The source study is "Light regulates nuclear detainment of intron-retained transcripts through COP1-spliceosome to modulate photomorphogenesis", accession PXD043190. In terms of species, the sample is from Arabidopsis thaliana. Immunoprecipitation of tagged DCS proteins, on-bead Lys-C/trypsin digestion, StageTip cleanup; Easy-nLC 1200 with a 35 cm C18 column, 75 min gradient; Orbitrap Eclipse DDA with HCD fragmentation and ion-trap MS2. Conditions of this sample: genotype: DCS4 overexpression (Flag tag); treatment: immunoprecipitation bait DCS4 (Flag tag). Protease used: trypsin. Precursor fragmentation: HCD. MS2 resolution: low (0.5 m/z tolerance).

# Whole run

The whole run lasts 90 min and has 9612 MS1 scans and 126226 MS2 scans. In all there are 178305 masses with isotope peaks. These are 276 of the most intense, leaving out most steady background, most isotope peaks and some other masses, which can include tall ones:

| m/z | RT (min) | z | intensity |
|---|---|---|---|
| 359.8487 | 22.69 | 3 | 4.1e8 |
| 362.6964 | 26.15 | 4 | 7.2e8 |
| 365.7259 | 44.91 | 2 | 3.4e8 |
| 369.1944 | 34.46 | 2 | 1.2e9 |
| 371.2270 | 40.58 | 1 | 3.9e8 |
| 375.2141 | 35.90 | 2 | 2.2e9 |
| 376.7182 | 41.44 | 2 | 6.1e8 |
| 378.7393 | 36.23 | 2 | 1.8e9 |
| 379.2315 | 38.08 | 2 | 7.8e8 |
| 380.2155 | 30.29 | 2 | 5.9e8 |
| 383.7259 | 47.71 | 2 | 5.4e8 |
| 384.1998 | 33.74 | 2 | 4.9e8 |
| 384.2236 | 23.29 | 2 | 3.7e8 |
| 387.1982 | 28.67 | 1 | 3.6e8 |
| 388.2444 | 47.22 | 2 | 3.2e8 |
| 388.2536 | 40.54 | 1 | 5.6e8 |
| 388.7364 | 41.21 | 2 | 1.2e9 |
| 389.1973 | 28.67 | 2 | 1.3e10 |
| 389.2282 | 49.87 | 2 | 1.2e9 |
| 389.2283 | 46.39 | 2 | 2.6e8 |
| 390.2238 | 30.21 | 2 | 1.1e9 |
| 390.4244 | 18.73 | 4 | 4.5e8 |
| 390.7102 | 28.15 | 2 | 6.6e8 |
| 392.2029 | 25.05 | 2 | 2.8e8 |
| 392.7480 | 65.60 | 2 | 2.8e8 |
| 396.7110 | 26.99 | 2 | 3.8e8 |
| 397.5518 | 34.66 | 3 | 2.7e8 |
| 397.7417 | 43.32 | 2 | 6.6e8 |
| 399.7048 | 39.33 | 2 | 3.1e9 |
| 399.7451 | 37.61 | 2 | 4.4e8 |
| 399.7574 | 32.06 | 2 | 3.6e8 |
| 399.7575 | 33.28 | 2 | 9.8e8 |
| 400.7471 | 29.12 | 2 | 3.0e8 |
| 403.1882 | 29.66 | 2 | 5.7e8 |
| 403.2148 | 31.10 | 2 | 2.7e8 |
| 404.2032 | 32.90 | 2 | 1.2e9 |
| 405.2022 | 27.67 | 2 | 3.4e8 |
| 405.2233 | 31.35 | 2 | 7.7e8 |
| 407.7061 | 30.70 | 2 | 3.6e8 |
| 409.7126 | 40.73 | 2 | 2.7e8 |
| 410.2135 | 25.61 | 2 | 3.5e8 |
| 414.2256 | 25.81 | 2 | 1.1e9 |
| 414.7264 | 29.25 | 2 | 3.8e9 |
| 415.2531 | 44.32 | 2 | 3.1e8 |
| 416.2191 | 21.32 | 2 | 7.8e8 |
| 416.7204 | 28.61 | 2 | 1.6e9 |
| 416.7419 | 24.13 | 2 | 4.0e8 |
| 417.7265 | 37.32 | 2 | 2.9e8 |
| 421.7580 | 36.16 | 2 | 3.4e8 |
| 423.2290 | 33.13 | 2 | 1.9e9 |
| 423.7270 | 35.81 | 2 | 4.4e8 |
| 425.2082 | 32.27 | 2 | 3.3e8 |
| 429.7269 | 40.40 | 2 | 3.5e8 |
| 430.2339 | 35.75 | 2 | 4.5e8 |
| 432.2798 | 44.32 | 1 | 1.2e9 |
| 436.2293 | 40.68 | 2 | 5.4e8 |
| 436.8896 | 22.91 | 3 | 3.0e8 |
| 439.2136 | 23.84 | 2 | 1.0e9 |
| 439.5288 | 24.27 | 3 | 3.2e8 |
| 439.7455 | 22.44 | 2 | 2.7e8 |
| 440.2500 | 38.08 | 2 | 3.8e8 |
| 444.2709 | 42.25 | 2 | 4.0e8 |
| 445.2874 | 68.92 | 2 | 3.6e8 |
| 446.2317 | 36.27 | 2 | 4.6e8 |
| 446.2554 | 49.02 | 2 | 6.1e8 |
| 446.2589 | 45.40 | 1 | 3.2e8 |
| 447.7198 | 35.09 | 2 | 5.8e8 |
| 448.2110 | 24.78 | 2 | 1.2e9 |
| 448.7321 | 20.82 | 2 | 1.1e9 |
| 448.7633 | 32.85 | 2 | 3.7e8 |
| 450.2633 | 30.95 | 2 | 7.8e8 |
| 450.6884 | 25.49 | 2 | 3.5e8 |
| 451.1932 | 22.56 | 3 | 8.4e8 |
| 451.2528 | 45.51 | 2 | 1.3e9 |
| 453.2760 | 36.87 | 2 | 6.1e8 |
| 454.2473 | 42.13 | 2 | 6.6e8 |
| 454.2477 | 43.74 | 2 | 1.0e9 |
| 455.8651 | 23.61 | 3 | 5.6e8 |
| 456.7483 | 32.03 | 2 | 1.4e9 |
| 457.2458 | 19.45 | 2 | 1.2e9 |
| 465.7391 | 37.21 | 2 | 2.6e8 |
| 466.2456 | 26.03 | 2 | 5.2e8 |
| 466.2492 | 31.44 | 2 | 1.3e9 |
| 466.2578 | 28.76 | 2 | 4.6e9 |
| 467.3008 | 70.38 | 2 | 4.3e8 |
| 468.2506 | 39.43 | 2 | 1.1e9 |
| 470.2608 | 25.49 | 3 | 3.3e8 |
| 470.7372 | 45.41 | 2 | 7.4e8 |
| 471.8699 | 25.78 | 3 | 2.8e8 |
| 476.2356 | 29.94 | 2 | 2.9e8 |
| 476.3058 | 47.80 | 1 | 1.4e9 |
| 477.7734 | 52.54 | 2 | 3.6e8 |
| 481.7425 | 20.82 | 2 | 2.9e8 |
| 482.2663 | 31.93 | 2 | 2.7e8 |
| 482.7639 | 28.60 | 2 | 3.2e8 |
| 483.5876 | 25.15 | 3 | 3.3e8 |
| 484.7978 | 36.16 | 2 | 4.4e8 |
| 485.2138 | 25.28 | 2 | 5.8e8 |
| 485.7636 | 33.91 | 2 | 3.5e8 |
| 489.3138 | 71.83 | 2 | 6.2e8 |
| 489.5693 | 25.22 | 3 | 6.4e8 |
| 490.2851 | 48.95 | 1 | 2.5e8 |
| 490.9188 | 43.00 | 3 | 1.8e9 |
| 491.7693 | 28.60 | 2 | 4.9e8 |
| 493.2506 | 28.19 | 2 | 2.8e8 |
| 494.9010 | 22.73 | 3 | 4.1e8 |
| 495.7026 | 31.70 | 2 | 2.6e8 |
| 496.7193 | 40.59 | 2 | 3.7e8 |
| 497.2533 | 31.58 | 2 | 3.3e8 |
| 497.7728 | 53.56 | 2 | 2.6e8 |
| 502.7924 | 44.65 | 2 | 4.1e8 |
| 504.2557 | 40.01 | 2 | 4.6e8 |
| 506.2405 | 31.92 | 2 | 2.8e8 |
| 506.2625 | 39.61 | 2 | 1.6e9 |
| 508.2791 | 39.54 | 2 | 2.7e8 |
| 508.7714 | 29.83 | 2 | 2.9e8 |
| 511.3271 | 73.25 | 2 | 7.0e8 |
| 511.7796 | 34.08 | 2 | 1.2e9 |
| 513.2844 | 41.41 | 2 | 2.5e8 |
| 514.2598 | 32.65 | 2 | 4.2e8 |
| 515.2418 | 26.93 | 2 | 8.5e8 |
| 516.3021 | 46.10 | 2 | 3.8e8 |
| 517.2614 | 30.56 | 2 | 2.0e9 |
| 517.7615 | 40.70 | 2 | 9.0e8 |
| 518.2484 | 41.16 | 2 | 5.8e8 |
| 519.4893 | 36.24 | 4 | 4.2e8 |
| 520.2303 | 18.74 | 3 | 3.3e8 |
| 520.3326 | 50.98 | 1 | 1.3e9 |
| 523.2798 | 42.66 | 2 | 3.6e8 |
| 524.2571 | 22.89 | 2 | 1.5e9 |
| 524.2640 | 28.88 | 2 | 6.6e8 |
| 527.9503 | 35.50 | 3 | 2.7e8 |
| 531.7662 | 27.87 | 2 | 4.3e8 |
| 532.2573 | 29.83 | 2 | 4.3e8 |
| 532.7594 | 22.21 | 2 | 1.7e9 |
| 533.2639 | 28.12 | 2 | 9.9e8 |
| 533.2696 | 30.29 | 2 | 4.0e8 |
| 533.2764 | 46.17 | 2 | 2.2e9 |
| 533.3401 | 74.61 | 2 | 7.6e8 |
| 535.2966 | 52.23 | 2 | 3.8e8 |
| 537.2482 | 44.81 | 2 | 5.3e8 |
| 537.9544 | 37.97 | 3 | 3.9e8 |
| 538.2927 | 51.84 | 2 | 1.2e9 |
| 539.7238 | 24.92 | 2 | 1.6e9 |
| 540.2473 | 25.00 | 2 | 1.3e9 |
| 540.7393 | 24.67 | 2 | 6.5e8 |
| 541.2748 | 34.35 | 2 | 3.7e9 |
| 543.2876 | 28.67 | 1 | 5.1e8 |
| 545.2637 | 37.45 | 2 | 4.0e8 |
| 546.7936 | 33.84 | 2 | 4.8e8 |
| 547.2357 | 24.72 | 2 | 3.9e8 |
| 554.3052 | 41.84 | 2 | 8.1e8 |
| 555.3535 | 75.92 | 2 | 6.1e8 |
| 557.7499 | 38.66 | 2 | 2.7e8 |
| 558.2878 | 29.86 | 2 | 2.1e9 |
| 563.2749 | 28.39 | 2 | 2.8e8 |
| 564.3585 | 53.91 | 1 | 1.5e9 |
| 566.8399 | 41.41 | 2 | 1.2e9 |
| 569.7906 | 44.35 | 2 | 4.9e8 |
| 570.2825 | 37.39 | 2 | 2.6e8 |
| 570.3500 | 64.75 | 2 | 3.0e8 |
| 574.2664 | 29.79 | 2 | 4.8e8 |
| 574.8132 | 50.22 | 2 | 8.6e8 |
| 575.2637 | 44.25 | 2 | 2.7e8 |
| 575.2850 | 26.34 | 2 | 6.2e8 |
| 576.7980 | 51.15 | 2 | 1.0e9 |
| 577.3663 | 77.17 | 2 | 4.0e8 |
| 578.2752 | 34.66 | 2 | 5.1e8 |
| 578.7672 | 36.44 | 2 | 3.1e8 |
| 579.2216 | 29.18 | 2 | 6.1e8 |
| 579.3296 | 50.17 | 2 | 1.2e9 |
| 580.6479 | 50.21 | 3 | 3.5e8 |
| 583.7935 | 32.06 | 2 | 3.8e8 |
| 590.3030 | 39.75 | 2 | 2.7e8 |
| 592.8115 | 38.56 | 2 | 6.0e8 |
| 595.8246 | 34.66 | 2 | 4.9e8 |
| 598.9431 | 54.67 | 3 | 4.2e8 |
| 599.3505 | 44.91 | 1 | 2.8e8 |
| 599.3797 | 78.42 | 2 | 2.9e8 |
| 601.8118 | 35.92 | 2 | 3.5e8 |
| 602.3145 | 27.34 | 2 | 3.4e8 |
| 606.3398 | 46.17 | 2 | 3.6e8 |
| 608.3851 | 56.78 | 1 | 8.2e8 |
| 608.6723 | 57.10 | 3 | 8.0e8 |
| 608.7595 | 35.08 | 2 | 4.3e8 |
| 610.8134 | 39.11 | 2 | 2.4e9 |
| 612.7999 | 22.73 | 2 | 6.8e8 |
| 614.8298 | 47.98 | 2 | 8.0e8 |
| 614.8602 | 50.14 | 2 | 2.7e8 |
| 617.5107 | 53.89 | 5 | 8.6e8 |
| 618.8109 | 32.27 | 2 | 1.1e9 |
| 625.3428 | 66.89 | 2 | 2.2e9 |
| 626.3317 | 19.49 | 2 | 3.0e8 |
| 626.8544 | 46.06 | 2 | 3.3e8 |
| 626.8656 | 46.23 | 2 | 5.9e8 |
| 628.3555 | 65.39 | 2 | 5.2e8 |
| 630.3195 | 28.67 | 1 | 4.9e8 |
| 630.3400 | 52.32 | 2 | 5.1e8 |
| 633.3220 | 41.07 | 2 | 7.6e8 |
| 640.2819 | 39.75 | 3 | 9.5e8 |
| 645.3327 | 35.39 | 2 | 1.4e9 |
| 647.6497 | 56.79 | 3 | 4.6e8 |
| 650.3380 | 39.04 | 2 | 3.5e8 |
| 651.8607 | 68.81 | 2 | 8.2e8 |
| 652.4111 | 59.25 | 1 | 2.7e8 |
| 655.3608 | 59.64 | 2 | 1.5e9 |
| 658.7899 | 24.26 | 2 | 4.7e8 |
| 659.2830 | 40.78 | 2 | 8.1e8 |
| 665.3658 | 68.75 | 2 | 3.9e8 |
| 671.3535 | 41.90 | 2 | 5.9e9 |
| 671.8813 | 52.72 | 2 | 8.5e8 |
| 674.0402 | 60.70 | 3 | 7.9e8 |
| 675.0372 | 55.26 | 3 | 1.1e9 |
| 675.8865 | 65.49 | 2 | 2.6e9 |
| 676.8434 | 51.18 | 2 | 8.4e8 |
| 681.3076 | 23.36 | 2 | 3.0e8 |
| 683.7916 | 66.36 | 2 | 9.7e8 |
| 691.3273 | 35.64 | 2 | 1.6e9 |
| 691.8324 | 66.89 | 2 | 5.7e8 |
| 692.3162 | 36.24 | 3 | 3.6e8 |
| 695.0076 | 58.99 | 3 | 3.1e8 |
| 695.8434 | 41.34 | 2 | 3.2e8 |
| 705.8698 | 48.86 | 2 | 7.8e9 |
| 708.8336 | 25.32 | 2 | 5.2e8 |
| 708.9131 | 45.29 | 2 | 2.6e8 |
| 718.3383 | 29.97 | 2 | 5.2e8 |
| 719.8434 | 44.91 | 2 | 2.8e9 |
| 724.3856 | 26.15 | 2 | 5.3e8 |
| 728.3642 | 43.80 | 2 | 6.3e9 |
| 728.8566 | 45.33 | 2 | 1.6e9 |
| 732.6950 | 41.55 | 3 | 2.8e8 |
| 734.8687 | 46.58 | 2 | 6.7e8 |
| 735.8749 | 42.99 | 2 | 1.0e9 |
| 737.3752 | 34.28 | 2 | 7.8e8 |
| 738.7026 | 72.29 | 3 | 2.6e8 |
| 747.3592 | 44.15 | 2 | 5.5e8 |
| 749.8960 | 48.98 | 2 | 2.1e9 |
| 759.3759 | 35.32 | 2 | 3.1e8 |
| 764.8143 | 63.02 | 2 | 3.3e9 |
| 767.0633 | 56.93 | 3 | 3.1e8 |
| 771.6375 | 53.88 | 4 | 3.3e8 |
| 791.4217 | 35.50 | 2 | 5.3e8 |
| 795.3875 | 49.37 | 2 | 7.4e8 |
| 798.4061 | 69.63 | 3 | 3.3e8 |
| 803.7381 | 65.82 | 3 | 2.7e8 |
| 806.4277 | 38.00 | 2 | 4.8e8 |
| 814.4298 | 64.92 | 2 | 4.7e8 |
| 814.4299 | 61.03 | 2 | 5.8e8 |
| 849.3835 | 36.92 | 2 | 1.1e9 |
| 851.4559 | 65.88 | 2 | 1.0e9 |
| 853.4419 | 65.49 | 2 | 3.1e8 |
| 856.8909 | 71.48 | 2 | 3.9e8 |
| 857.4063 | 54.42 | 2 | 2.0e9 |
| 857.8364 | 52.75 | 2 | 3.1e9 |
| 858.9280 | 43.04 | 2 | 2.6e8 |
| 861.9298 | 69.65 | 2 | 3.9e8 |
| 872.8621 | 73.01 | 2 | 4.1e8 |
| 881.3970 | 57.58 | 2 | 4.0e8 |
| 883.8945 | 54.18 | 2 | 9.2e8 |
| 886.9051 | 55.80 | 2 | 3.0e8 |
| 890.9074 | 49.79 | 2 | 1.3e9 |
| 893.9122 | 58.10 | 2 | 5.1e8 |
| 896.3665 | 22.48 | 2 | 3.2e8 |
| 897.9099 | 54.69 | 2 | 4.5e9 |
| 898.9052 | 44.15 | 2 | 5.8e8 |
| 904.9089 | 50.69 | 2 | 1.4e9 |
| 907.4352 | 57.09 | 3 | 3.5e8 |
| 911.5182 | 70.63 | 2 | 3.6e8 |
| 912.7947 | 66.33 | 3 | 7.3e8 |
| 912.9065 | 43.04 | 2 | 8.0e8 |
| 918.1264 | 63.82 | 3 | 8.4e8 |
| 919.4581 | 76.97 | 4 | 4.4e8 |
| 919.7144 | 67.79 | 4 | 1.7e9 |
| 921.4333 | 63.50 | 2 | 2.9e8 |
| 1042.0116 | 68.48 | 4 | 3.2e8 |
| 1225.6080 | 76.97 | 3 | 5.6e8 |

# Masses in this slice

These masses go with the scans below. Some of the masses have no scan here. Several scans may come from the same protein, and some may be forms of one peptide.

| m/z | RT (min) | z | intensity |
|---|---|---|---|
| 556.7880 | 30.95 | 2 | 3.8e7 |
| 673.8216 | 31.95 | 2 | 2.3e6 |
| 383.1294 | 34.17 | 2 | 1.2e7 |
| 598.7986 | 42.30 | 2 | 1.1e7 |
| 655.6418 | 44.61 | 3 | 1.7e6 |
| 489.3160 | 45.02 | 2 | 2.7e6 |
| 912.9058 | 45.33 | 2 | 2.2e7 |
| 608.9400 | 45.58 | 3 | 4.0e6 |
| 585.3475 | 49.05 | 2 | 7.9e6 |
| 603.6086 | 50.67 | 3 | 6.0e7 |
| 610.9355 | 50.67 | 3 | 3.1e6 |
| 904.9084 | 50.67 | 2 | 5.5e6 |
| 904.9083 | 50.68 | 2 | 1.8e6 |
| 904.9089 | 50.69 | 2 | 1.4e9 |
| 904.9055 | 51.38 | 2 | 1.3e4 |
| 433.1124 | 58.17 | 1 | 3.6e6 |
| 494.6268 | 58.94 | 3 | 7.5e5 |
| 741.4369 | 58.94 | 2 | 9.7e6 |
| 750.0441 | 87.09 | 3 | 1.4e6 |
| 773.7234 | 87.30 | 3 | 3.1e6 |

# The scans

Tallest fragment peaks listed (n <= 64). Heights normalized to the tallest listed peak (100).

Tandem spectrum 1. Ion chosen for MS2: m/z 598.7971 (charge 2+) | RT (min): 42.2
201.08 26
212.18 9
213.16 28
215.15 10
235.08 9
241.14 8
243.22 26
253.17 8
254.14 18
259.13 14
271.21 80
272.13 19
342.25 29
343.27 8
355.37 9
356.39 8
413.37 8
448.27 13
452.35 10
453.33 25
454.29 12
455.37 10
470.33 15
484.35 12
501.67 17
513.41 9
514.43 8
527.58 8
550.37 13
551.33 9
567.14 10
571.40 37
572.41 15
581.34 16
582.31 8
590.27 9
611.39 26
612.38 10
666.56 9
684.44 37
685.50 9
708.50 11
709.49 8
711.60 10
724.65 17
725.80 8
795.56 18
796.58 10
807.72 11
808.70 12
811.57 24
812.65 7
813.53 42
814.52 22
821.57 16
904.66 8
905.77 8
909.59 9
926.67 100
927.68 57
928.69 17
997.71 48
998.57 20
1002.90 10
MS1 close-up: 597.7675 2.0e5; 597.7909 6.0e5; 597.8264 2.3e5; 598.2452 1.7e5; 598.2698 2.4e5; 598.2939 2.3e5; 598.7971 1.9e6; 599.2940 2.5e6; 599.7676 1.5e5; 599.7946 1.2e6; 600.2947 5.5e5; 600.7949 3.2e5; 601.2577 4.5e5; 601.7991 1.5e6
Peak annotations:
213.16 y2 +GH
342.25 y3 +E
470.33 y4 +Q
571.40 y5 +T
684.44 y6 +L
813.53 y7 +E
926.67 y8 +L
271.21 b3 +NGV
513.41 b5 +LE
253.17 b3-H2O
254.14 b3-NH3
243.22 a3
572.41 y5 iso1
685.50 y6 iso1
814.52 y7 iso1
927.68 y8 iso1
Peptide call: NGVLELTQEGH, probability 0.99

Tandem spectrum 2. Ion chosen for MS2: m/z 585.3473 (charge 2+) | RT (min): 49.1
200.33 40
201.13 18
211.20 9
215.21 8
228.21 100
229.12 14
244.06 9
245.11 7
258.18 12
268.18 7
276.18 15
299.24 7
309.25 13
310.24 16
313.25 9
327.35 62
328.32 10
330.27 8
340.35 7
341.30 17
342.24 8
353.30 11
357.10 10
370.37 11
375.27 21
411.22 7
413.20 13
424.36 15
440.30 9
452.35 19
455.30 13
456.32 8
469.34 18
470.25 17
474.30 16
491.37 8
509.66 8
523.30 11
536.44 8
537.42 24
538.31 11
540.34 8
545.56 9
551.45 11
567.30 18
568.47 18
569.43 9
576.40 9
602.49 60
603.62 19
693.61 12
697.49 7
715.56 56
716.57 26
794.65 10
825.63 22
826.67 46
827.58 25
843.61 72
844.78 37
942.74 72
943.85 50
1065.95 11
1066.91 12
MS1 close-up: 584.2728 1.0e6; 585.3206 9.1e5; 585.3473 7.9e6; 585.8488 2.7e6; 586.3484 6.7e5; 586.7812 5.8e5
Peak annotations:
276.18 y2 +EK
375.27 y3 +V
474.30 y4 +V
545.56 y5 +A
602.49 y6 +G
715.56 y7 +L
843.61 y8 +Q
942.74 y9 +V
228.21 b2 +NL
327.35 b3 +V
455.30 b4 +Q
568.47 b5 +L
697.49 y7-H2O
825.63 y8-H2O
211.20 b2-NH3
309.25 b3-H2O
310.24 b3-NH3
551.45 b5-NH3
200.33 a2
299.24 a3
576.40 precursor-H2O^2
569.43 b5 iso1
603.62 y6 iso1
716.57 y7 iso1
844.78 y8 iso1
943.85 y9 iso1
Peptide call: NLVQLGAVVEK, probability 0.99

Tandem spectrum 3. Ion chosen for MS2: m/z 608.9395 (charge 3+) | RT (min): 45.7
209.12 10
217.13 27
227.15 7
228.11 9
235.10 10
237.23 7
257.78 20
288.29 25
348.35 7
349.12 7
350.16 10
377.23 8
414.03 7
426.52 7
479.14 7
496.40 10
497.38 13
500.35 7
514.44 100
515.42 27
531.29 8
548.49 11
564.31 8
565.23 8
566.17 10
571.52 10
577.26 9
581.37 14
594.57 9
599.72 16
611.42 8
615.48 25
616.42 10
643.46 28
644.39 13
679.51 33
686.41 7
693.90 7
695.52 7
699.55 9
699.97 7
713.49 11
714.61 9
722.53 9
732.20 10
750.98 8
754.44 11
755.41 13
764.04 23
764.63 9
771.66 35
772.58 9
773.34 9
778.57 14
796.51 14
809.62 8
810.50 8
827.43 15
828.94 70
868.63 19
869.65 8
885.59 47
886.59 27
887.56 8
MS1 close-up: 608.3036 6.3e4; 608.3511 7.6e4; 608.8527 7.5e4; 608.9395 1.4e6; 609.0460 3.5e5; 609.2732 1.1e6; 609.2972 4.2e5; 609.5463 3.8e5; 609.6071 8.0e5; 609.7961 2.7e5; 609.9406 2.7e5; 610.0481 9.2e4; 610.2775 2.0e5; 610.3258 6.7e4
Peak annotations:
288.29 y2 +IR
514.44 y4 +PE
257.78 y4^2
643.46 y5 +E
771.66 y6 +Q
885.59 y7 +N
217.13 b2 +TD
713.49 b6
827.43 b7 +N
496.40 y4-H2O
497.38 y4-NH3
515.42 y4 iso1
644.39 y5 iso1
772.58 y6 iso1
886.59 y7 iso1
Peptide call: TDFDSM[+15.9949]NLNQEPEIR, probability 0.99

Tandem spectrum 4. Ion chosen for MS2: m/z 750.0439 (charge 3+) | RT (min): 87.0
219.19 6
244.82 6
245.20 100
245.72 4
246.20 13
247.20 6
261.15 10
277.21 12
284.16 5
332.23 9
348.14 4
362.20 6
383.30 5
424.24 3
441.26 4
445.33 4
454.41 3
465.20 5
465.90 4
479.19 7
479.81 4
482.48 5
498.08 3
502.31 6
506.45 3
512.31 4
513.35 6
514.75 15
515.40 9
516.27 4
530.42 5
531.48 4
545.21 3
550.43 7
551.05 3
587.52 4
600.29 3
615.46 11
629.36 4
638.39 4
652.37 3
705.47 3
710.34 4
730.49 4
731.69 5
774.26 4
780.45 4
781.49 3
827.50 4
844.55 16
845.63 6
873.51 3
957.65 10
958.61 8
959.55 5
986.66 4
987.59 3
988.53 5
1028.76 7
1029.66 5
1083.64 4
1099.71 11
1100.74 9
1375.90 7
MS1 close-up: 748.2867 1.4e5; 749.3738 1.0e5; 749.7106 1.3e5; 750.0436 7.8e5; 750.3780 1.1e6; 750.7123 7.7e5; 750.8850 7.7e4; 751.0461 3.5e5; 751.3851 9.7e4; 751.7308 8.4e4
Peak annotations:
245.20 y2 +PE
441.26 y4 +PV
512.31 y5 +A
873.51 y8 +FVD
261.15 b2 +M[+15.9949]L
332.23 b3 +A
445.33 b4 +L
502.31 b5 +G
615.46 b6 +I
730.49 b7 +D
844.55 b8 +N
957.65 b9 +I
1028.76 b10 +A
514.75 b10^2
1099.71 b11 +A
550.43 b11^2
1375.90 b13 +FE
827.50 b8-NH3
845.63 b8 iso1
958.61 b9 iso1
1029.66 b10 iso1
1100.74 b11 iso1
Peptide call: M[+15.9949]LALGIDNIAAFEFVDAPVPE, probability 0.99

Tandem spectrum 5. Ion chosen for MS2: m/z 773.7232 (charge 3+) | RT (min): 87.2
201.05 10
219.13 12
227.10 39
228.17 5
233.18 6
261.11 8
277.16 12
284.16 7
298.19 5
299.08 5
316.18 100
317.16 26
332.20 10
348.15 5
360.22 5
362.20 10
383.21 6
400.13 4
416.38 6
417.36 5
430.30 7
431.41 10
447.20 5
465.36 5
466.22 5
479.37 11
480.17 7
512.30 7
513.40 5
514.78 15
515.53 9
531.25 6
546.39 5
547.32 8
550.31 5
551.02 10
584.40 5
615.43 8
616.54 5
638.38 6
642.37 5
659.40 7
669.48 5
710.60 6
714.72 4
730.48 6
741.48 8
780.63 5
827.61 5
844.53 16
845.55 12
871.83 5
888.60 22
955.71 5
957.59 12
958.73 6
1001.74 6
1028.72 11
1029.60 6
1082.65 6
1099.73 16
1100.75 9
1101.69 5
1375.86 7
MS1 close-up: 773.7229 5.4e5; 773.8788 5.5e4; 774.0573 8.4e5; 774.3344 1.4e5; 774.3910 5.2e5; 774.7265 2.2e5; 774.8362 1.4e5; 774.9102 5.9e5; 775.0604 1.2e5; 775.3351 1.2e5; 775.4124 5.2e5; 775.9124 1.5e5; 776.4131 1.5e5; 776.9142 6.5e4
Relative to scan 4, this peptide measures about 71.04 Da heavier. Recurring here: scan 4's b7, b8, b9, b10, b10^2, b11, b11^2 and b13. Moved by the same mass: scan 4's y2 to 316.18 (y3 here), y4 to 512.30 (y5 here).
Peak annotations:
219.13 y2 +EA
316.18 y3 +P
512.30 y5 +PV
261.11 b2 +M[+15.9949]L
332.20 b3 +A
615.43 b6 +LGI
730.48 b7 +D
844.53 b8 +N
957.59 b9 +I
479.37 b9^2
1028.72 b10 +A
514.78 b10^2
1099.73 b11 +A
550.31 b11^2
1375.86 b13 +FE
298.19 y3-H2O
1082.65 b11-NH3
233.18 a2
958.73 b9 iso1
1029.60 b10 iso1
1100.75 b11 iso1
Peptide call: M[+15.9949]LALGIDNIAAFEFVDAPVPEA, probability 0.99

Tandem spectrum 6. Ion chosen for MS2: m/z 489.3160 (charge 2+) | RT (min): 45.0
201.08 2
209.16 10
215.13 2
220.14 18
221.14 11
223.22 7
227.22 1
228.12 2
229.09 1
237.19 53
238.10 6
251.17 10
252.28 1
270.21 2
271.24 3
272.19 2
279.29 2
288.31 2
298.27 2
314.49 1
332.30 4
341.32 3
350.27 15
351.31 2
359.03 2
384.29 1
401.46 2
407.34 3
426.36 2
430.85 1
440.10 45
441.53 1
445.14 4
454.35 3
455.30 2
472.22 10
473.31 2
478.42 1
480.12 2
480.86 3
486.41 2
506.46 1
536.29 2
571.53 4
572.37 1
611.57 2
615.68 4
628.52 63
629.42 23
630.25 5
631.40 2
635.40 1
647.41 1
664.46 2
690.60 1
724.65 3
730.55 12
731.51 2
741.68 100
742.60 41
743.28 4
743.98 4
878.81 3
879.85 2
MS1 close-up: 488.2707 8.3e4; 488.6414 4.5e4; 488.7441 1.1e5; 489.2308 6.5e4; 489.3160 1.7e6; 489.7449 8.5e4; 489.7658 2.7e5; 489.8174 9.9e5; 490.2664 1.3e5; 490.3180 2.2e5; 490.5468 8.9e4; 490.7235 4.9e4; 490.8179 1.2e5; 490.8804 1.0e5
Peak annotations:
288.31 y2 +LR
401.46 y3 +L
472.22 y4 +A
571.53 y5 +V
628.52 y6 +G
741.68 y7 +L
440.10 y8^2 +H
237.19 b2 +VH
350.27 b3 +L
407.34 b4 +G
271.24 y2-NH3
724.65 y7-NH3
332.30 b3-H2O
209.16 a2
351.31 b3 iso1
473.31 y4 iso1
572.37 y5 iso1
629.42 y6 iso1
742.60 y7 iso1
Peptide call: VHLGVALLR, probability 0.99

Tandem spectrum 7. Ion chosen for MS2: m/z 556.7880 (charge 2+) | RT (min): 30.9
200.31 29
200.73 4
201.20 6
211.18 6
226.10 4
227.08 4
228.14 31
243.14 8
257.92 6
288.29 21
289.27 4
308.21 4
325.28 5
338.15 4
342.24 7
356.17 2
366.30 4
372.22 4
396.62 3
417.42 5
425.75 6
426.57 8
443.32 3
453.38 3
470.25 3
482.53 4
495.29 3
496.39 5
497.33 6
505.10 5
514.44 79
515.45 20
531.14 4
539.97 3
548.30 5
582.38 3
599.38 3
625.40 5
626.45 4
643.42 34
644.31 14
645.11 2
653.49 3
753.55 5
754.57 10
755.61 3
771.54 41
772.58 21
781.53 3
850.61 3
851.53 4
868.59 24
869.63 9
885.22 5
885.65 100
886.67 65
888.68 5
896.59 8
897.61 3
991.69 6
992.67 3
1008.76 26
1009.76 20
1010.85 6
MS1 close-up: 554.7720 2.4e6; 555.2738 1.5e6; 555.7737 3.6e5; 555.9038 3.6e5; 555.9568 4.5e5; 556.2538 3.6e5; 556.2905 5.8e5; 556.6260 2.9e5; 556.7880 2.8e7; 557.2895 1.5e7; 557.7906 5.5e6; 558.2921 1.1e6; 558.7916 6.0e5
Against scan 3, the neutral mass is about 712.24 Da lighter. Recurring here: that scan's y2, y4, y5, y6 and y7.
Peak annotations:
288.29 y2 +IR
417.42 y3 +E
514.44 y4 +P
643.42 y5 +E
771.54 y6 +Q
885.65 y7 +N
228.14 b2 +NL
342.24 b3 +N
470.25 b4 +Q
599.38 b5 +E
496.39 y4-H2O
497.33 y4-NH3
625.40 y5-H2O
753.55 y6-H2O
754.57 y6-NH3
868.59 y7-NH3
211.18 b2-NH3
325.28 b3-NH3
453.38 b4-NH3
582.38 b5-NH3
200.31 a2
515.45 y4 iso1
644.31 y5 iso1
755.61 y6-NH3 iso1
772.58 y6 iso1
869.63 y7-NH3 iso1
886.67 y7 iso1
Peptide call: NLNQEPEIR, probability 0.99

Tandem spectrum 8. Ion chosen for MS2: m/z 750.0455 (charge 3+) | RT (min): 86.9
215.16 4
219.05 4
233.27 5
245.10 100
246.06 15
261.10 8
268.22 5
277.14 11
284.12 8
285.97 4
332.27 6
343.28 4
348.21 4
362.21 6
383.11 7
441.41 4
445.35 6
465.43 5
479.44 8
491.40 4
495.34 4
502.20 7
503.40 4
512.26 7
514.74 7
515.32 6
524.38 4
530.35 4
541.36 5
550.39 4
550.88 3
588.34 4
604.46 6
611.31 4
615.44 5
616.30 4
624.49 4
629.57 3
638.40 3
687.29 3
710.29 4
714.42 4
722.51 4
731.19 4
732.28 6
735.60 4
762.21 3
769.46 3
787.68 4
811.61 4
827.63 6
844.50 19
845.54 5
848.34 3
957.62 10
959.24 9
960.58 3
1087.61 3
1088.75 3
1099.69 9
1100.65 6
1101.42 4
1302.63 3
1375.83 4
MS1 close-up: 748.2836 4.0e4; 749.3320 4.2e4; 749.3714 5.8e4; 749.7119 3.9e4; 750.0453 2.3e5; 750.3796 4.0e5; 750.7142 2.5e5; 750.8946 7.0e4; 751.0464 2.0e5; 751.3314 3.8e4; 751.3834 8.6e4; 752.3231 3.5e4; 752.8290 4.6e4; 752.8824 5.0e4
The same precursor as scan 4 and at about the same time. Recurring here: scan 4's b8, b9, b11, b11^2, b13, y2, y4 and y5.
Peak annotations:
245.10 y2 +PE
441.41 y4 +PV
512.26 y5 +A
959.24 y18^2
261.10 b2 +M[+15.9949]L
332.27 b3 +A
445.35 b4 +L
615.44 b6 +GI
844.50 b8 +DN
957.62 b9 +I
1099.69 b11 +AA
550.39 b11^2
1375.83 b13 +FE
811.61 b15^2 +FV
233.27 a2
845.54 b8 iso1
1100.65 b11 iso1
Peptide call: M[+15.9949]LALGIDNIAAFEFVDAPVPE, probability 0.99

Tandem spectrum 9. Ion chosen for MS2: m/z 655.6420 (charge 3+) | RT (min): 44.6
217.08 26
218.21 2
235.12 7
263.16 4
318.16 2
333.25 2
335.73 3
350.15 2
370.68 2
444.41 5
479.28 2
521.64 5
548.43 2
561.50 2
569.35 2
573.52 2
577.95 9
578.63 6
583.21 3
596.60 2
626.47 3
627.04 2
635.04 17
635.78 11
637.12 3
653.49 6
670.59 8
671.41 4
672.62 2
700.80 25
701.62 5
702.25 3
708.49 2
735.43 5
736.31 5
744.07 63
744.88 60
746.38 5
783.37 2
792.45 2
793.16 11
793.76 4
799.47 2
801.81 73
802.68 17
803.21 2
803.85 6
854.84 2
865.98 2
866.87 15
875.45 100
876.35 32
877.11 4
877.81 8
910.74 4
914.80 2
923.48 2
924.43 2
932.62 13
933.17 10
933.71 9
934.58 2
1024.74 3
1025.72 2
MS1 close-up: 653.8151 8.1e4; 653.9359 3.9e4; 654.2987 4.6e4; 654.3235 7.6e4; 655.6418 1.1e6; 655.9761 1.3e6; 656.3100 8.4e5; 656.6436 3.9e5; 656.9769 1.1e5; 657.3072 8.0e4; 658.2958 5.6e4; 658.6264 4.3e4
Peak annotations:
444.41 y3 +IRR
573.52 y4 +E
670.59 y5 +P
799.47 y6 +E
577.95 y9^2 +LNQ
635.04 y10^2 +N
700.80 y11^2 +M
744.07 y12^2 +S
801.81 y13^2 +D
932.62 y15^2 +DF
217.08 b2 +TD
924.43 b8
793.16 b7-H2O or y13-NH3^2
671.41 y5 iso1
Peptide call: TDFDSMNLNQEPEIRR, probability 0.99

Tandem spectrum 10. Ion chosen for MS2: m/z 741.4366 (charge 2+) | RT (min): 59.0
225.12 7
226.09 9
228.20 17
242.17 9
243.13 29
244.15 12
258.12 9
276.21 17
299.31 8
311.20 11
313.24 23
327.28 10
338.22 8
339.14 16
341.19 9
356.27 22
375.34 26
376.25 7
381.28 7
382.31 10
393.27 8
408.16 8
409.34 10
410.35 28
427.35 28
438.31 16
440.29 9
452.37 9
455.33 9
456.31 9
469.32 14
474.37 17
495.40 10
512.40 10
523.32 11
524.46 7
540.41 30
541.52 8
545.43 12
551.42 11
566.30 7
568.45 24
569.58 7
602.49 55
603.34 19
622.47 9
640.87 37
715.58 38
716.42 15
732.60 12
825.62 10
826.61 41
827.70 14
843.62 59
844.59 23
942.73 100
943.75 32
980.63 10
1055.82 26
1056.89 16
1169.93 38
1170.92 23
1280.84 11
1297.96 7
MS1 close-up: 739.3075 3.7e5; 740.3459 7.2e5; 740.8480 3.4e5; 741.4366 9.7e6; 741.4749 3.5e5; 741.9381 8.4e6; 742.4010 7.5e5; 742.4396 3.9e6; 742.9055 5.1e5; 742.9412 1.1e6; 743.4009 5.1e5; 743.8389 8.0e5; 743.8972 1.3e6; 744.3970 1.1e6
Against scan 2, this peptide measures about 312.18 Da heavier. Shared peaks include scan 2's y2, y3, y4, y5, y6, y7, y8 and y9. Shifted by that mass: scan 2's b2 to 540.41 (b5 here).
Peak annotations:
276.21 y2 +EK
375.34 y3 +V
474.37 y4 +V
545.43 y5 +A
602.49 y6 +G
715.58 y7 +L
843.62 y8 +Q
942.73 y9 +V
1055.82 y10 +L
1169.93 y11 +N
1297.96 y12 +Q
313.24 b3 +AIQ
427.35 b4 +N
540.41 b5 +L
825.62 y8-H2O
826.61 y8-NH3
1280.84 y12-NH3
409.34 b4-H2O
410.35 b4-NH3
523.32 b5-NH3
622.47 b6-NH3
512.40 a5
732.60 precursor-H2O^2
376.25 y3 iso1
541.52 b5 iso1
603.34 y6 iso1
716.42 y7 iso1
827.70 y8-NH3 iso1
844.59 y8 iso1
943.75 y9 iso1
1056.89 y10 iso1
1170.92 y11 iso1
Peptide call: AIQNLVQLGAVVEK, probability 0.99

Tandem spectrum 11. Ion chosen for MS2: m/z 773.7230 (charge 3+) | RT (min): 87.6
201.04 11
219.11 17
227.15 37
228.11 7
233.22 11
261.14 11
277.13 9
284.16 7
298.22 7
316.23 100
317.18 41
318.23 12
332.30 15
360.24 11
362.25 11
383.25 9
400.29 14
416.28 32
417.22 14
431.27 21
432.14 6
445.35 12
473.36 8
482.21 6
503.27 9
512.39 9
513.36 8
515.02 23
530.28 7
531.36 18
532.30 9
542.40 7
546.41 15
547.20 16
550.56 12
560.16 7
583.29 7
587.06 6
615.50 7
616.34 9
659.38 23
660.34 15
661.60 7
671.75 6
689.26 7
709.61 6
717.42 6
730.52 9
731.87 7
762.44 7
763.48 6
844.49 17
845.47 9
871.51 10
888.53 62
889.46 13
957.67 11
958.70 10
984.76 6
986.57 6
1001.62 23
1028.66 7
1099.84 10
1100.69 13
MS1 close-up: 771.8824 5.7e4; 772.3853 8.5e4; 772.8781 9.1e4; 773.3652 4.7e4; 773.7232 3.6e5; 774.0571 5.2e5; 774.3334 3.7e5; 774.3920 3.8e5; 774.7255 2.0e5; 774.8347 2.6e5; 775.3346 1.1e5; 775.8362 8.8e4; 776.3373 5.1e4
The same precursor as scan 5 and at about the same time. Recurring here: that scan's b8, b9, b10, b10^2, b11^2, y2, y3 and y5.
Peak annotations:
219.11 y2 +EA
316.23 y3 +P
512.39 y5 +PV
583.29 y6 +A
261.14 b2 +M[+15.9949]L
332.30 b3 +A
445.35 b4 +L
615.50 b6 +GI
730.52 b7 +D
844.49 b8 +N
957.67 b9 +I
1028.66 b10 +A
515.02 b10^2
550.56 b11^2 +A
298.22 y3-H2O
233.22 a2
845.47 b8 iso1
Peptide call: M[+15.9949]LALGIDNIAAFEFVDAPVPEA, probability 0.99

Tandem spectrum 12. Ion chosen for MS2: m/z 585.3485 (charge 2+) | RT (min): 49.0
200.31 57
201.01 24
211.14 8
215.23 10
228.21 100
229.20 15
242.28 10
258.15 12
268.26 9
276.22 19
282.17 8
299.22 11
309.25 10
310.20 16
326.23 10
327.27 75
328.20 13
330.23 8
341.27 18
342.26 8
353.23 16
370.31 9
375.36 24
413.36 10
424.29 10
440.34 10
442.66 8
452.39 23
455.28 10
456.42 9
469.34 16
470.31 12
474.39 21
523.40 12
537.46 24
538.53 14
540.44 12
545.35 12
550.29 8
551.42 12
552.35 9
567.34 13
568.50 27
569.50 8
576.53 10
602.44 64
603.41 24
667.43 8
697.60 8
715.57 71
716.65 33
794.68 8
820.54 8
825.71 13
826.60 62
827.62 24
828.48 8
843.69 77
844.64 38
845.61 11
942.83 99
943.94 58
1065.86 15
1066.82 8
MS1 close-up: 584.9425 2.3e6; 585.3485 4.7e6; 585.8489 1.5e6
Same precursor as scan 2 and at about the same time. Recurring here: scan 2's y2, y3, y4, y5, y6, y7, y8 and y9.
Peak annotations:
276.22 y2 +EK
375.36 y3 +V
474.39 y4 +V
545.35 y5 +A
602.44 y6 +G
715.57 y7 +L
843.69 y8 +Q
942.83 y9 +V
228.21 b2 +NL
327.27 b3 +V
455.28 b4 +Q
568.50 b5 +L
826.60 y8-NH3
211.14 b2-NH3
309.25 b3-H2O
310.20 b3-NH3
551.42 b5-NH3
200.31 a2
299.22 a3
540.44 a5
576.53 precursor-H2O^2
569.50 b5 iso1
603.41 y6 iso1
716.65 y7 iso1
827.62 y8-NH3 iso1
844.64 y8 iso1
943.94 y9 iso1
Peptide call: NLVQLGAVVEK, probability 0.99

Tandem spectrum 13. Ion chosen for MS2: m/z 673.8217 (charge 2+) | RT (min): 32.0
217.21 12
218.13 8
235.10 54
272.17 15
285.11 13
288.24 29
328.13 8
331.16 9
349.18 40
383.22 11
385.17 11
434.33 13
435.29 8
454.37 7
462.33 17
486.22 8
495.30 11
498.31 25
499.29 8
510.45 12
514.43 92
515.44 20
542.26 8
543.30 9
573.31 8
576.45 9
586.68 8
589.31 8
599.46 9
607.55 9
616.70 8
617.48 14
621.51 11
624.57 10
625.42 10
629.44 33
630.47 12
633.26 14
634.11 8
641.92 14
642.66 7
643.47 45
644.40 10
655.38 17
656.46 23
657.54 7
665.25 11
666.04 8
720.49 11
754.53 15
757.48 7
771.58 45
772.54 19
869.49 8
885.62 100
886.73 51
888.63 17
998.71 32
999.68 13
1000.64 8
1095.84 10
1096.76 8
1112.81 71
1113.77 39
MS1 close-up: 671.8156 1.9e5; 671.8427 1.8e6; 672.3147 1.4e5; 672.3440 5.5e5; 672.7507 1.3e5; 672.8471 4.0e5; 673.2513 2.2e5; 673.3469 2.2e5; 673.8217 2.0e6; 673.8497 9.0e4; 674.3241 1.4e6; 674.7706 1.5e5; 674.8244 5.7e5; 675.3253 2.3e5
Against scan 3, the neutral mass is about 478.17 Da lighter. The peaks in common include scan 3's y2, y4, y5, y6 and y7. Shifted by that mass: that scan's b6 to 235.10 (b2 here), b7 to 349.18 (b3 here).
Peak annotations:
288.24 y2 +IR
514.43 y4 +PE
643.47 y5 +E
771.58 y6 +Q
885.62 y7 +N
998.71 y8 +L
1112.81 y9 +N
235.10 b2 +SM[+15.9949]
349.18 b3 +N
462.33 b4 +L
576.45 b5 +N
754.53 y6-NH3
217.21 b2-H2O
331.16 b3-H2O
434.33 a4
665.25 precursor-H2O^2
515.44 y4 iso1
644.40 y5 iso1
772.54 y6 iso1
886.73 y7 iso1
999.68 y8 iso1
1113.77 y9 iso1
Peptide call: SM[+15.9949]NLNQEPEIR, probability 0.99

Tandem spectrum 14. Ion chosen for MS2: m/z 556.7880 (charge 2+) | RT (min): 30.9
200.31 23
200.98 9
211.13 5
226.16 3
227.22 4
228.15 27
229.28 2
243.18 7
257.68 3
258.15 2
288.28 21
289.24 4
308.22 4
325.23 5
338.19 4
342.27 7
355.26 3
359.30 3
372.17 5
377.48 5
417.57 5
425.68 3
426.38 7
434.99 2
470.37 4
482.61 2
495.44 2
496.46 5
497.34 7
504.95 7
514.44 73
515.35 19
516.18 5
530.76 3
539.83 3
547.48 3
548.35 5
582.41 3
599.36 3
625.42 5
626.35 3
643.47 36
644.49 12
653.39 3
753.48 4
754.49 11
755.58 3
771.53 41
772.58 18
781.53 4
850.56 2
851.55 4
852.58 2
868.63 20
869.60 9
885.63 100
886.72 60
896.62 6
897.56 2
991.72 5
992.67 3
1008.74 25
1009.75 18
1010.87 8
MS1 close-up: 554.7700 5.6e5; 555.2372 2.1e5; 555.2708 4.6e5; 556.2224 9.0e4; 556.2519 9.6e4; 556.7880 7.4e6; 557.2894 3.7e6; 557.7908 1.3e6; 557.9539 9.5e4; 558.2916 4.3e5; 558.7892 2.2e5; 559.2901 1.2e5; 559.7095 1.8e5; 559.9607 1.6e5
The same precursor as scan 7 and at about the same time. Shared peaks include scan 7's b3, b4, b5, y2, y4, y5, y6 and y7.
Peak annotations:
288.28 y2 +IR
514.44 y4 +PE
643.47 y5 +E
771.53 y6 +Q
885.63 y7 +N
228.15 b2 +NL
342.27 b3 +N
470.37 b4 +Q
599.36 b5 +E
496.46 y4-H2O
497.34 y4-NH3
625.42 y5-H2O
753.48 y6-H2O
754.49 y6-NH3
211.13 b2-NH3
325.23 b3-NH3
582.41 b5-NH3
200.31 a2
515.35 y4 iso1
644.49 y5 iso1
755.58 y6-NH3 iso1
772.58 y6 iso1
886.72 y7 iso1
Peptide call: NLNQEPEIR, probability 0.99

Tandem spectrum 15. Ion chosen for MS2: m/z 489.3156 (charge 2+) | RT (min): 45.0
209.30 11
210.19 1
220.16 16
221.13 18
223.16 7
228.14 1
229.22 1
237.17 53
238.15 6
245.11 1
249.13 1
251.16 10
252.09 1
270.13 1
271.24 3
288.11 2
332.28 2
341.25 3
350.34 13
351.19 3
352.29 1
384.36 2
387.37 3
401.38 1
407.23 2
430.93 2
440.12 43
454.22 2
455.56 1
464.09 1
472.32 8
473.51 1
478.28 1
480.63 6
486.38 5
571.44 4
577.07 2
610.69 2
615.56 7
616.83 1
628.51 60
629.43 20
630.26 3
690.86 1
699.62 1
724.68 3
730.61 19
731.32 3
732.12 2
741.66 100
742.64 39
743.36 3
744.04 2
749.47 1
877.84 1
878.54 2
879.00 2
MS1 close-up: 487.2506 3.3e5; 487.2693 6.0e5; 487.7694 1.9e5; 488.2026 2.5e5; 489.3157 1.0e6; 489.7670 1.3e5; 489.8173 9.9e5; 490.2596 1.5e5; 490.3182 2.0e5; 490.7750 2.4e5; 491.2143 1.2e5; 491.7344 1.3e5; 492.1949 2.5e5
The same precursor as scan 6 and at about the same time. Recurring here: that scan's b2, b3, y4, y5, y6, y7 and y8^2.
Peak annotations:
472.32 y4
571.44 y5 +V
628.51 y6 +G
741.66 y7 +L
878.54 y8 +H
440.12 y8^2
237.17 b2 +VH
350.34 b3 +L
271.24 y2-NH3
384.36 y3-NH3
220.16 b2-NH3
209.30 a2
351.19 b3 iso1
473.51 y4 iso1
629.43 y6 iso1
742.64 y7 iso1
Peptide call: VHLGVALLR, probability 0.99

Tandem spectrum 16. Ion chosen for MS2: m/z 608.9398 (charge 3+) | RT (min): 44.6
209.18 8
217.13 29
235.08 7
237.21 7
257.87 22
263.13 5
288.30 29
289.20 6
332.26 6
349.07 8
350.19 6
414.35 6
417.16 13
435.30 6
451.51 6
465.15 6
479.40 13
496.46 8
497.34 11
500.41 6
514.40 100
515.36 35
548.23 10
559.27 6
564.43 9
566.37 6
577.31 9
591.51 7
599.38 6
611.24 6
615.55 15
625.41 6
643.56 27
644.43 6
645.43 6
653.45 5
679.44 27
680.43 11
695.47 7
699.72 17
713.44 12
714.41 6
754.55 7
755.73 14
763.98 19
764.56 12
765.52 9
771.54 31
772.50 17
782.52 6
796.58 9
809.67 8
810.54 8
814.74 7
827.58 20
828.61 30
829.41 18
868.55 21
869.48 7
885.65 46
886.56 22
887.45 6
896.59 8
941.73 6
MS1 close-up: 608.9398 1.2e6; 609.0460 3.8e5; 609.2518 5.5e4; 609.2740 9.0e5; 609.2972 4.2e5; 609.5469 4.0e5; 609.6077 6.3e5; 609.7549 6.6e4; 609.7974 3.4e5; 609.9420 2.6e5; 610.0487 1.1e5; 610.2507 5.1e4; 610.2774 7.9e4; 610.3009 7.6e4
Same precursor as scan 3. The peaks in common include scan 3's b6, b7, y2, y4, y4^2, y5, y6 and y7.
Peak annotations:
288.30 y2 +IR
417.16 y3 +E
514.40 y4 +P
257.87 y4^2
643.56 y5 +E
771.54 y6 +Q
885.65 y7 +N
217.13 b2 +TD
479.40 b4 +FD
566.37 b5 +S
713.44 b6 +M[+15.9949]
827.58 b7 +N
414.35 b7^2
496.46 y4-H2O
497.34 y4-NH3
625.41 y5-H2O
754.55 y6-NH3
695.47 b6-H2O
548.23 y9-H2O^2 or b5-H2O
515.36 y4 iso1
644.43 y5 iso1
714.41 b6 iso1
772.50 y6 iso1
886.56 y7 iso1
Peptide call: TDFDSM[+15.9949]NLNQEPEIR, probability 0.99

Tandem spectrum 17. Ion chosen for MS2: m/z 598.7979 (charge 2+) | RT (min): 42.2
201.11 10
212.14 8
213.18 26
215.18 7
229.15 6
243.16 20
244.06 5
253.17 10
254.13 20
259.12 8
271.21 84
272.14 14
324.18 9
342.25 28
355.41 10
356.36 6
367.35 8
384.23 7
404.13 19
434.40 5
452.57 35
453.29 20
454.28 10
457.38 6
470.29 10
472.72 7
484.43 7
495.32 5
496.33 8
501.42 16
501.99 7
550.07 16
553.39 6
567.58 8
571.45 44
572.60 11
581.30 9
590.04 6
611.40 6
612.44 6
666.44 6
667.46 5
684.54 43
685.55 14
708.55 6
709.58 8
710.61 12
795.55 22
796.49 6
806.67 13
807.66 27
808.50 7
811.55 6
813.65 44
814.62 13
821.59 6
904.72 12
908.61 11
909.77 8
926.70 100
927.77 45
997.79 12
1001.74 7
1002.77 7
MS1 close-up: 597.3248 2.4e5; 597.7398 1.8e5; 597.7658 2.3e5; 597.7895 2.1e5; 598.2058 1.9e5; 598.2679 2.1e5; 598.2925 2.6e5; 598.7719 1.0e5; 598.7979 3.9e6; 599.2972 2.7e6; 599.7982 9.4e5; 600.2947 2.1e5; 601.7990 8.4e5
Same precursor as scan 1 and at about the same time. Shared peaks include that scan's b3, y2, y3, y4, y5, y6, y7 and y8.
Peak annotations:
213.18 y2 +GH
342.25 y3 +E
470.29 y4 +Q
571.45 y5 +T
684.54 y6 +L
813.65 y7 +E
926.70 y8 +L
271.21 b3 +NGV
384.23 b4 +L
453.29 y4-NH3
553.39 y5-H2O
666.44 y6-H2O
795.55 y7-H2O
908.61 y8-H2O
253.17 b3-H2O
254.13 b3-NH3
367.35 b4-NH3
495.32 b5-H2O
496.33 b5-NH3
709.58 b7-H2O
710.61 b7-NH3
243.16 a3
590.04 precursor-H2O^2
572.60 y5 iso1
685.55 y6 iso1
814.62 y7 iso1
909.77 y8-H2O iso1
927.77 y8 iso1
Peptide call: NGVLELTQEGH, probability 0.99

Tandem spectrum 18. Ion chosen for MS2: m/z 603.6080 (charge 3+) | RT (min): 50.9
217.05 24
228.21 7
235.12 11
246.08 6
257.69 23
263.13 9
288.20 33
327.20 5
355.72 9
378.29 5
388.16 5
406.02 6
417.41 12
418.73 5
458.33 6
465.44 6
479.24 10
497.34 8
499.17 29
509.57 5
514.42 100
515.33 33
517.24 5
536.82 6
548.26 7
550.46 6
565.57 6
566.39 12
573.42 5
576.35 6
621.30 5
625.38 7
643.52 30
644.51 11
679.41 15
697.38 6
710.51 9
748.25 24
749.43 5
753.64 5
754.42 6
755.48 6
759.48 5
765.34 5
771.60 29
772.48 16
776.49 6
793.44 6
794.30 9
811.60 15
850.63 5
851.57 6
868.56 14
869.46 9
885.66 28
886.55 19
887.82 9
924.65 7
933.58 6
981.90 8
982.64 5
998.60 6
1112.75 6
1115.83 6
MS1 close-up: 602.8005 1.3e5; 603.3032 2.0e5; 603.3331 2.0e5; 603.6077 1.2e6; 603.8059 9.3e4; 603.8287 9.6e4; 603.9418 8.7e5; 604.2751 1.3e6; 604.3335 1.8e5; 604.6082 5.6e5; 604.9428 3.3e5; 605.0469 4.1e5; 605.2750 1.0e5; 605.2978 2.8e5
Against scan 3, this peptide measures about 15.99 Da lighter. Shared peaks include that scan's b2, y2, y4, y5, y6 and y7. Moved by the same mass: that scan's b6 to 697.38, b7 to 811.60.
Peak annotations:
288.20 y2 +IR
417.41 y3 +E
514.42 y4 +P
643.52 y5 +E
771.60 y6 +Q
885.66 y7 +N
998.60 y8 +L
1112.75 y9 +N
217.05 b2 +TD
479.24 b4 +FD
566.39 b5 +S
697.38 b6 +M
811.60 b7 +N
924.65 b8 +L
753.64 y6-H2O
868.56 y7-NH3
679.41 b6-H2O
793.44 b7-H2O
515.33 y4 iso1
644.51 y5 iso1
772.48 y6 iso1
869.46 y7-NH3 iso1
886.55 y7 iso1
Peptide call: TDFDSMNLNQEPEIR, probability 0.99

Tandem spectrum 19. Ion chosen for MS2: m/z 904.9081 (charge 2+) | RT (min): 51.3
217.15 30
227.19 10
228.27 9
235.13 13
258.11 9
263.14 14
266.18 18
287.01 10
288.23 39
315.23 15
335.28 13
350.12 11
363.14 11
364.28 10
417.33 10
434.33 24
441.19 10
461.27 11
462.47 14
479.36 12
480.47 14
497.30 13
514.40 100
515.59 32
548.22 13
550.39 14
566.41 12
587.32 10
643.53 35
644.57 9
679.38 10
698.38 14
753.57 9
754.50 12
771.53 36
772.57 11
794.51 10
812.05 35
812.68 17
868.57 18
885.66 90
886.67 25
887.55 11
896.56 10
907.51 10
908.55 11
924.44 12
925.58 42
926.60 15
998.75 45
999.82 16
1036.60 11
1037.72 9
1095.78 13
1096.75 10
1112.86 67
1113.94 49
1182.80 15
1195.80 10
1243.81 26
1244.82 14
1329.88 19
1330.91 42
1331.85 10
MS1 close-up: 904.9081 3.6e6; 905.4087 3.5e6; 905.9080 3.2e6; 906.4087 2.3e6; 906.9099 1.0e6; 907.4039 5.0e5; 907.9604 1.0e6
The same neutral mass as scan 18, at another charge and at about the same time. The peaks in common include that scan's y2, y3, y4, y5, y6, y7, y8 and y9.
Peak annotations:
288.23 y2 +IR
417.33 y3 +E
514.40 y4 +P
643.53 y5 +E
771.53 y6 +Q
885.66 y7 +N
998.75 y8 +L
1112.86 y9 +N
1243.81 y10 +M
1330.91 y11 +S
217.15 b2 +TD
479.36 b4 +FD
566.41 b5 +S
924.44 b8 +MNL
753.57 y6-H2O
754.50 y6-NH3
868.57 y7-NH3
1095.78 y9-NH3
461.27 b4-H2O
679.38 b6-H2O
794.51 b7-NH3
907.51 b8-NH3
515.59 y4 iso1
644.57 y5 iso1
772.57 y6 iso1
886.67 y7 iso1
999.82 y8 iso1
1096.75 y9-NH3 iso1
1113.94 y9 iso1
1244.82 y10 iso1
1331.85 y11 iso1
Peptide call: TDFDSMNLNQEPEIR, probability 0.99

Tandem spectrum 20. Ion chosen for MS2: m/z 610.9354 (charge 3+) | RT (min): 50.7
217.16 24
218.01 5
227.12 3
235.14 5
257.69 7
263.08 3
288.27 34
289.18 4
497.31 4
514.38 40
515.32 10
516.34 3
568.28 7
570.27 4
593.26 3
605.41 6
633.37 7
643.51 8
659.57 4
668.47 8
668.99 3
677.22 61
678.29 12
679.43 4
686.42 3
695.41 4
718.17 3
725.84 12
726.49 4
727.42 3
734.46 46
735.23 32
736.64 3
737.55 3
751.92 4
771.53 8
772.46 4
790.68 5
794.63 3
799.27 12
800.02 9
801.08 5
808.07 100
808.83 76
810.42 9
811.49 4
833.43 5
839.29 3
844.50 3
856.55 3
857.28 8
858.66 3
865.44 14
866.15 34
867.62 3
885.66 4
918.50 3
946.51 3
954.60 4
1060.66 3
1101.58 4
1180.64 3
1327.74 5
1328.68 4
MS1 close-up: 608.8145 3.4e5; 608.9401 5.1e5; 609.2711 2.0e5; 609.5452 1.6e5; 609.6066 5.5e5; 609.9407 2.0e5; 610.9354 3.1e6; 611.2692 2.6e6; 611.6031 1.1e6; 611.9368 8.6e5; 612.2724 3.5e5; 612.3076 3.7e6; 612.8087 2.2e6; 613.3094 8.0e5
Peak annotations: none
Peptide call: unknown

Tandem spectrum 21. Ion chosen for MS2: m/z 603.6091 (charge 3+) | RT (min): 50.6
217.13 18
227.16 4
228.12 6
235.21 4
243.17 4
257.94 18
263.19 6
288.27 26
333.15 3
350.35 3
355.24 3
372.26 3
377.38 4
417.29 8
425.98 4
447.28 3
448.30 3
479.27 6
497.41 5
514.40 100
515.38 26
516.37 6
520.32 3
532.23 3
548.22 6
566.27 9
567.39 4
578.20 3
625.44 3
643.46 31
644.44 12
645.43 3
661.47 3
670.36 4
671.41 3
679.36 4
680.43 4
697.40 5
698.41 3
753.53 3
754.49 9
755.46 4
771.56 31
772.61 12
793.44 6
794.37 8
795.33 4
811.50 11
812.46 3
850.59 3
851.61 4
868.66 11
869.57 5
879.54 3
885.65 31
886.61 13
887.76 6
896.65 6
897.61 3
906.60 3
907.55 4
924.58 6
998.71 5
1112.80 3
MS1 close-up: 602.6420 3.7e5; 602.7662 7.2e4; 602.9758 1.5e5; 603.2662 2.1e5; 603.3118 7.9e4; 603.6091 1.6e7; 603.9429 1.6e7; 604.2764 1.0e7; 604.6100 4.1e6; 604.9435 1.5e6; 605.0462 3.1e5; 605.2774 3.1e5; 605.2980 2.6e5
Same precursor as scan 18 and at about the same time. Shared peaks include scan 18's y2, y3, y4, y5, y6, y7, y8 and y9.
Peak annotations:
288.27 y2 +IR
417.29 y3 +E
514.40 y4 +P
257.94 y4^2
643.46 y5 +E
771.56 y6 +Q
885.65 y7 +N
998.71 y8 +L
1112.80 y9 +N
217.13 b2 +TD
479.27 b4 +FD
566.27 b5 +S
697.40 b6 +M
811.50 b7 +N
924.58 b8 +L
497.41 y4-NH3
625.44 y5-H2O
753.53 y6-H2O
754.49 y6-NH3
868.66 y7-NH3
679.36 b6-H2O
515.38 y4 iso1
567.39 b5 iso1
644.44 y5 iso1
755.46 y6-NH3 iso1
772.61 y6 iso1
812.46 b7 iso1
869.57 y7-NH3 iso1
886.61 y7 iso1
Peptide call: TDFDSMNLNQEPEIR, probability 0.99

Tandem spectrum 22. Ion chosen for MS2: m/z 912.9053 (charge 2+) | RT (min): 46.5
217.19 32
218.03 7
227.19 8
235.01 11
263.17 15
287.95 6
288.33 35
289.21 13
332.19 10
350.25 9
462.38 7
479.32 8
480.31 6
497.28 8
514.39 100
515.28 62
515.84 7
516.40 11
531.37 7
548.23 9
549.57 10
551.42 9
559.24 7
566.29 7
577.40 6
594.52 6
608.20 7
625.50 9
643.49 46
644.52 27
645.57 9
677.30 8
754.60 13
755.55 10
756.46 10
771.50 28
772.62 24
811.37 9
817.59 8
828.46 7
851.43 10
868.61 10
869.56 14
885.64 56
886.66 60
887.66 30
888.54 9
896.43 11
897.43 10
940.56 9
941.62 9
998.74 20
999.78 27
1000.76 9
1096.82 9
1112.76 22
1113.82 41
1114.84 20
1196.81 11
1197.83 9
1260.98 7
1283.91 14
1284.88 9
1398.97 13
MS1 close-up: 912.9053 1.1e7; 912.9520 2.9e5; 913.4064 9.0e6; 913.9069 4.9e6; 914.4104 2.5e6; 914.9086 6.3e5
The same neutral mass as scan 3, in a different charge state. The peaks in common include that scan's b2, y2, y4, y5, y6 and y7.
Peak annotations:
288.33 y2 +IR
514.39 y4 +PE
643.49 y5 +E
771.50 y6 +Q
885.64 y7 +N
998.74 y8 +L
1112.76 y9 +N
217.19 b2 +TD
479.32 b4 +FD
566.29 b5 +S
940.56 b8 +M[+15.9949]NL
497.28 y4-NH3
625.50 y5-H2O
868.61 y7-NH3
548.23 b5-H2O
Peptide call: TDFDSM[+15.9949]NLNQEPEIR, probability 0.99

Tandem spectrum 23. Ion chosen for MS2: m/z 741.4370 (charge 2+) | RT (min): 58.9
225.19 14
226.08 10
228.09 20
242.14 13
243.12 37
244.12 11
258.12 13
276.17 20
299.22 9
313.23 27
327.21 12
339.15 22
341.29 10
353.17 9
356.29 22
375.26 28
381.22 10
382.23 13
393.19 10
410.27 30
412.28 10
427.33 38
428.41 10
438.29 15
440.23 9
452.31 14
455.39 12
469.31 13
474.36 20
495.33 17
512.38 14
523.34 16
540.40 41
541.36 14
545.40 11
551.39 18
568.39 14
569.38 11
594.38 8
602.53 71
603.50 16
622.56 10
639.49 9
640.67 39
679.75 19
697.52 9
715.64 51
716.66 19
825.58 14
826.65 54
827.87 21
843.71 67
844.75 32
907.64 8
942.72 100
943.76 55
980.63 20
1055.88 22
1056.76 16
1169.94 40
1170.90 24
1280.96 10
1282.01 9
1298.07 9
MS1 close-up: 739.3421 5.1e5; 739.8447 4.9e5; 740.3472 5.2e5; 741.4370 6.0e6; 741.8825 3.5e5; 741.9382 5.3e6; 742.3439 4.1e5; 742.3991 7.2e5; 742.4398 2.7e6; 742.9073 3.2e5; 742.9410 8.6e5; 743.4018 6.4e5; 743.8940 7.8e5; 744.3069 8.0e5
The same precursor as scan 10 and at about the same time. Recurring here: scan 10's y5, y6, y7, y8, y9, y10, y11 and y12.
Peak annotations:
276.17 y2 +EK
375.26 y3 +V
474.36 y4 +V
545.40 y5 +A
602.53 y6 +G
715.64 y7 +L
843.71 y8 +Q
942.72 y9 +V
1055.88 y10 +L
1169.94 y11 +N
1298.07 y12 +Q
313.23 b3 +AIQ
427.33 b4 +N
540.40 b5 +L
639.49 b6 +V
825.58 y8-H2O
640.67 y12-H2O^2
410.27 b4-NH3
523.34 b5-NH3
622.56 b6-NH3
512.38 a5
428.41 b4 iso1
541.36 b5 iso1
603.50 y6 iso1
716.66 y7 iso1
844.75 y8 iso1
943.76 y9 iso1
1056.76 y10 iso1
1170.90 y11 iso1
Peptide call: AIQNLVQLGAVVEK, probability 0.99

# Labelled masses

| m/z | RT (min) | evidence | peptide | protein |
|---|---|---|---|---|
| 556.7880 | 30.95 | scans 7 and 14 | NLNQEPEIR | At4g01020 (or a close relative) |
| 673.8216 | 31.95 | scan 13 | SM[+15.9949]NLNQEPEIR | At4g01020 (or a close relative) |
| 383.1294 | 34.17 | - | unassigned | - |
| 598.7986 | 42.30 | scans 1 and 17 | NGVLELTQEGH | At4g01020 |
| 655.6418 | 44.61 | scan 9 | TDFDSMNLNQEPEIRR | At4g01020 |
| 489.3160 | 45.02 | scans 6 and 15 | VHLGVALLR | At4g01020 (or a close relative) |
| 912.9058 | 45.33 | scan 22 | TDFDSM[+15.9949]NLNQEPEIR | At4g01020 |
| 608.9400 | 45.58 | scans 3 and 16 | TDFDSM[+15.9949]NLNQEPEIR | At4g01020 |
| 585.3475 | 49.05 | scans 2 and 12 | NLVQLGAVVEK | At4g01020 (or a close relative) |
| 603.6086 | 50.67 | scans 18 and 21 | TDFDSMNLNQEPEIR | At4g01020 |
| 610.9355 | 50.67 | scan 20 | unassigned | - |
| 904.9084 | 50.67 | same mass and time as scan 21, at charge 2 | TDFDSMNLNQEPEIR | At4g01020 |
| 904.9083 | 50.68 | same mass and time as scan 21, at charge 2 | TDFDSMNLNQEPEIR | At4g01020 |
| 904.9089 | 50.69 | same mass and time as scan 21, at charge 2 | TDFDSMNLNQEPEIR | At4g01020 |
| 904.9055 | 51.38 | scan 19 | TDFDSMNLNQEPEIR | At4g01020 |
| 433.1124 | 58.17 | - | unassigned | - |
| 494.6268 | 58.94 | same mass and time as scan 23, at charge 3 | AIQNLVQLGAVVEK | At4g01020 |
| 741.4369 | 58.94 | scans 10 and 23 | AIQNLVQLGAVVEK | At4g01020 |
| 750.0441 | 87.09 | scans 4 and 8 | M[+15.9949]LALGIDNIAAFEFVDAPVPE | At4g01020 |
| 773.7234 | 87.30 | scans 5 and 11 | M[+15.9949]LALGIDNIAAFEFVDAPVPEA | At4g01020 |

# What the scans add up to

- Scans 1, 2, 3, 4, 5, 6, 7, 8, 9, 10, 11, 12, 13, 14, 15, 16, 17, 18, 19, 21, 22 and 23: 10 peptides of ATP-dependent RNA helicase DEAH11, chloroplastic (At4g01020, P0CE10). These scans cover residues 644-690 and 694-718 of its 1787 residues. 4 of the peptides could also come from a close relative.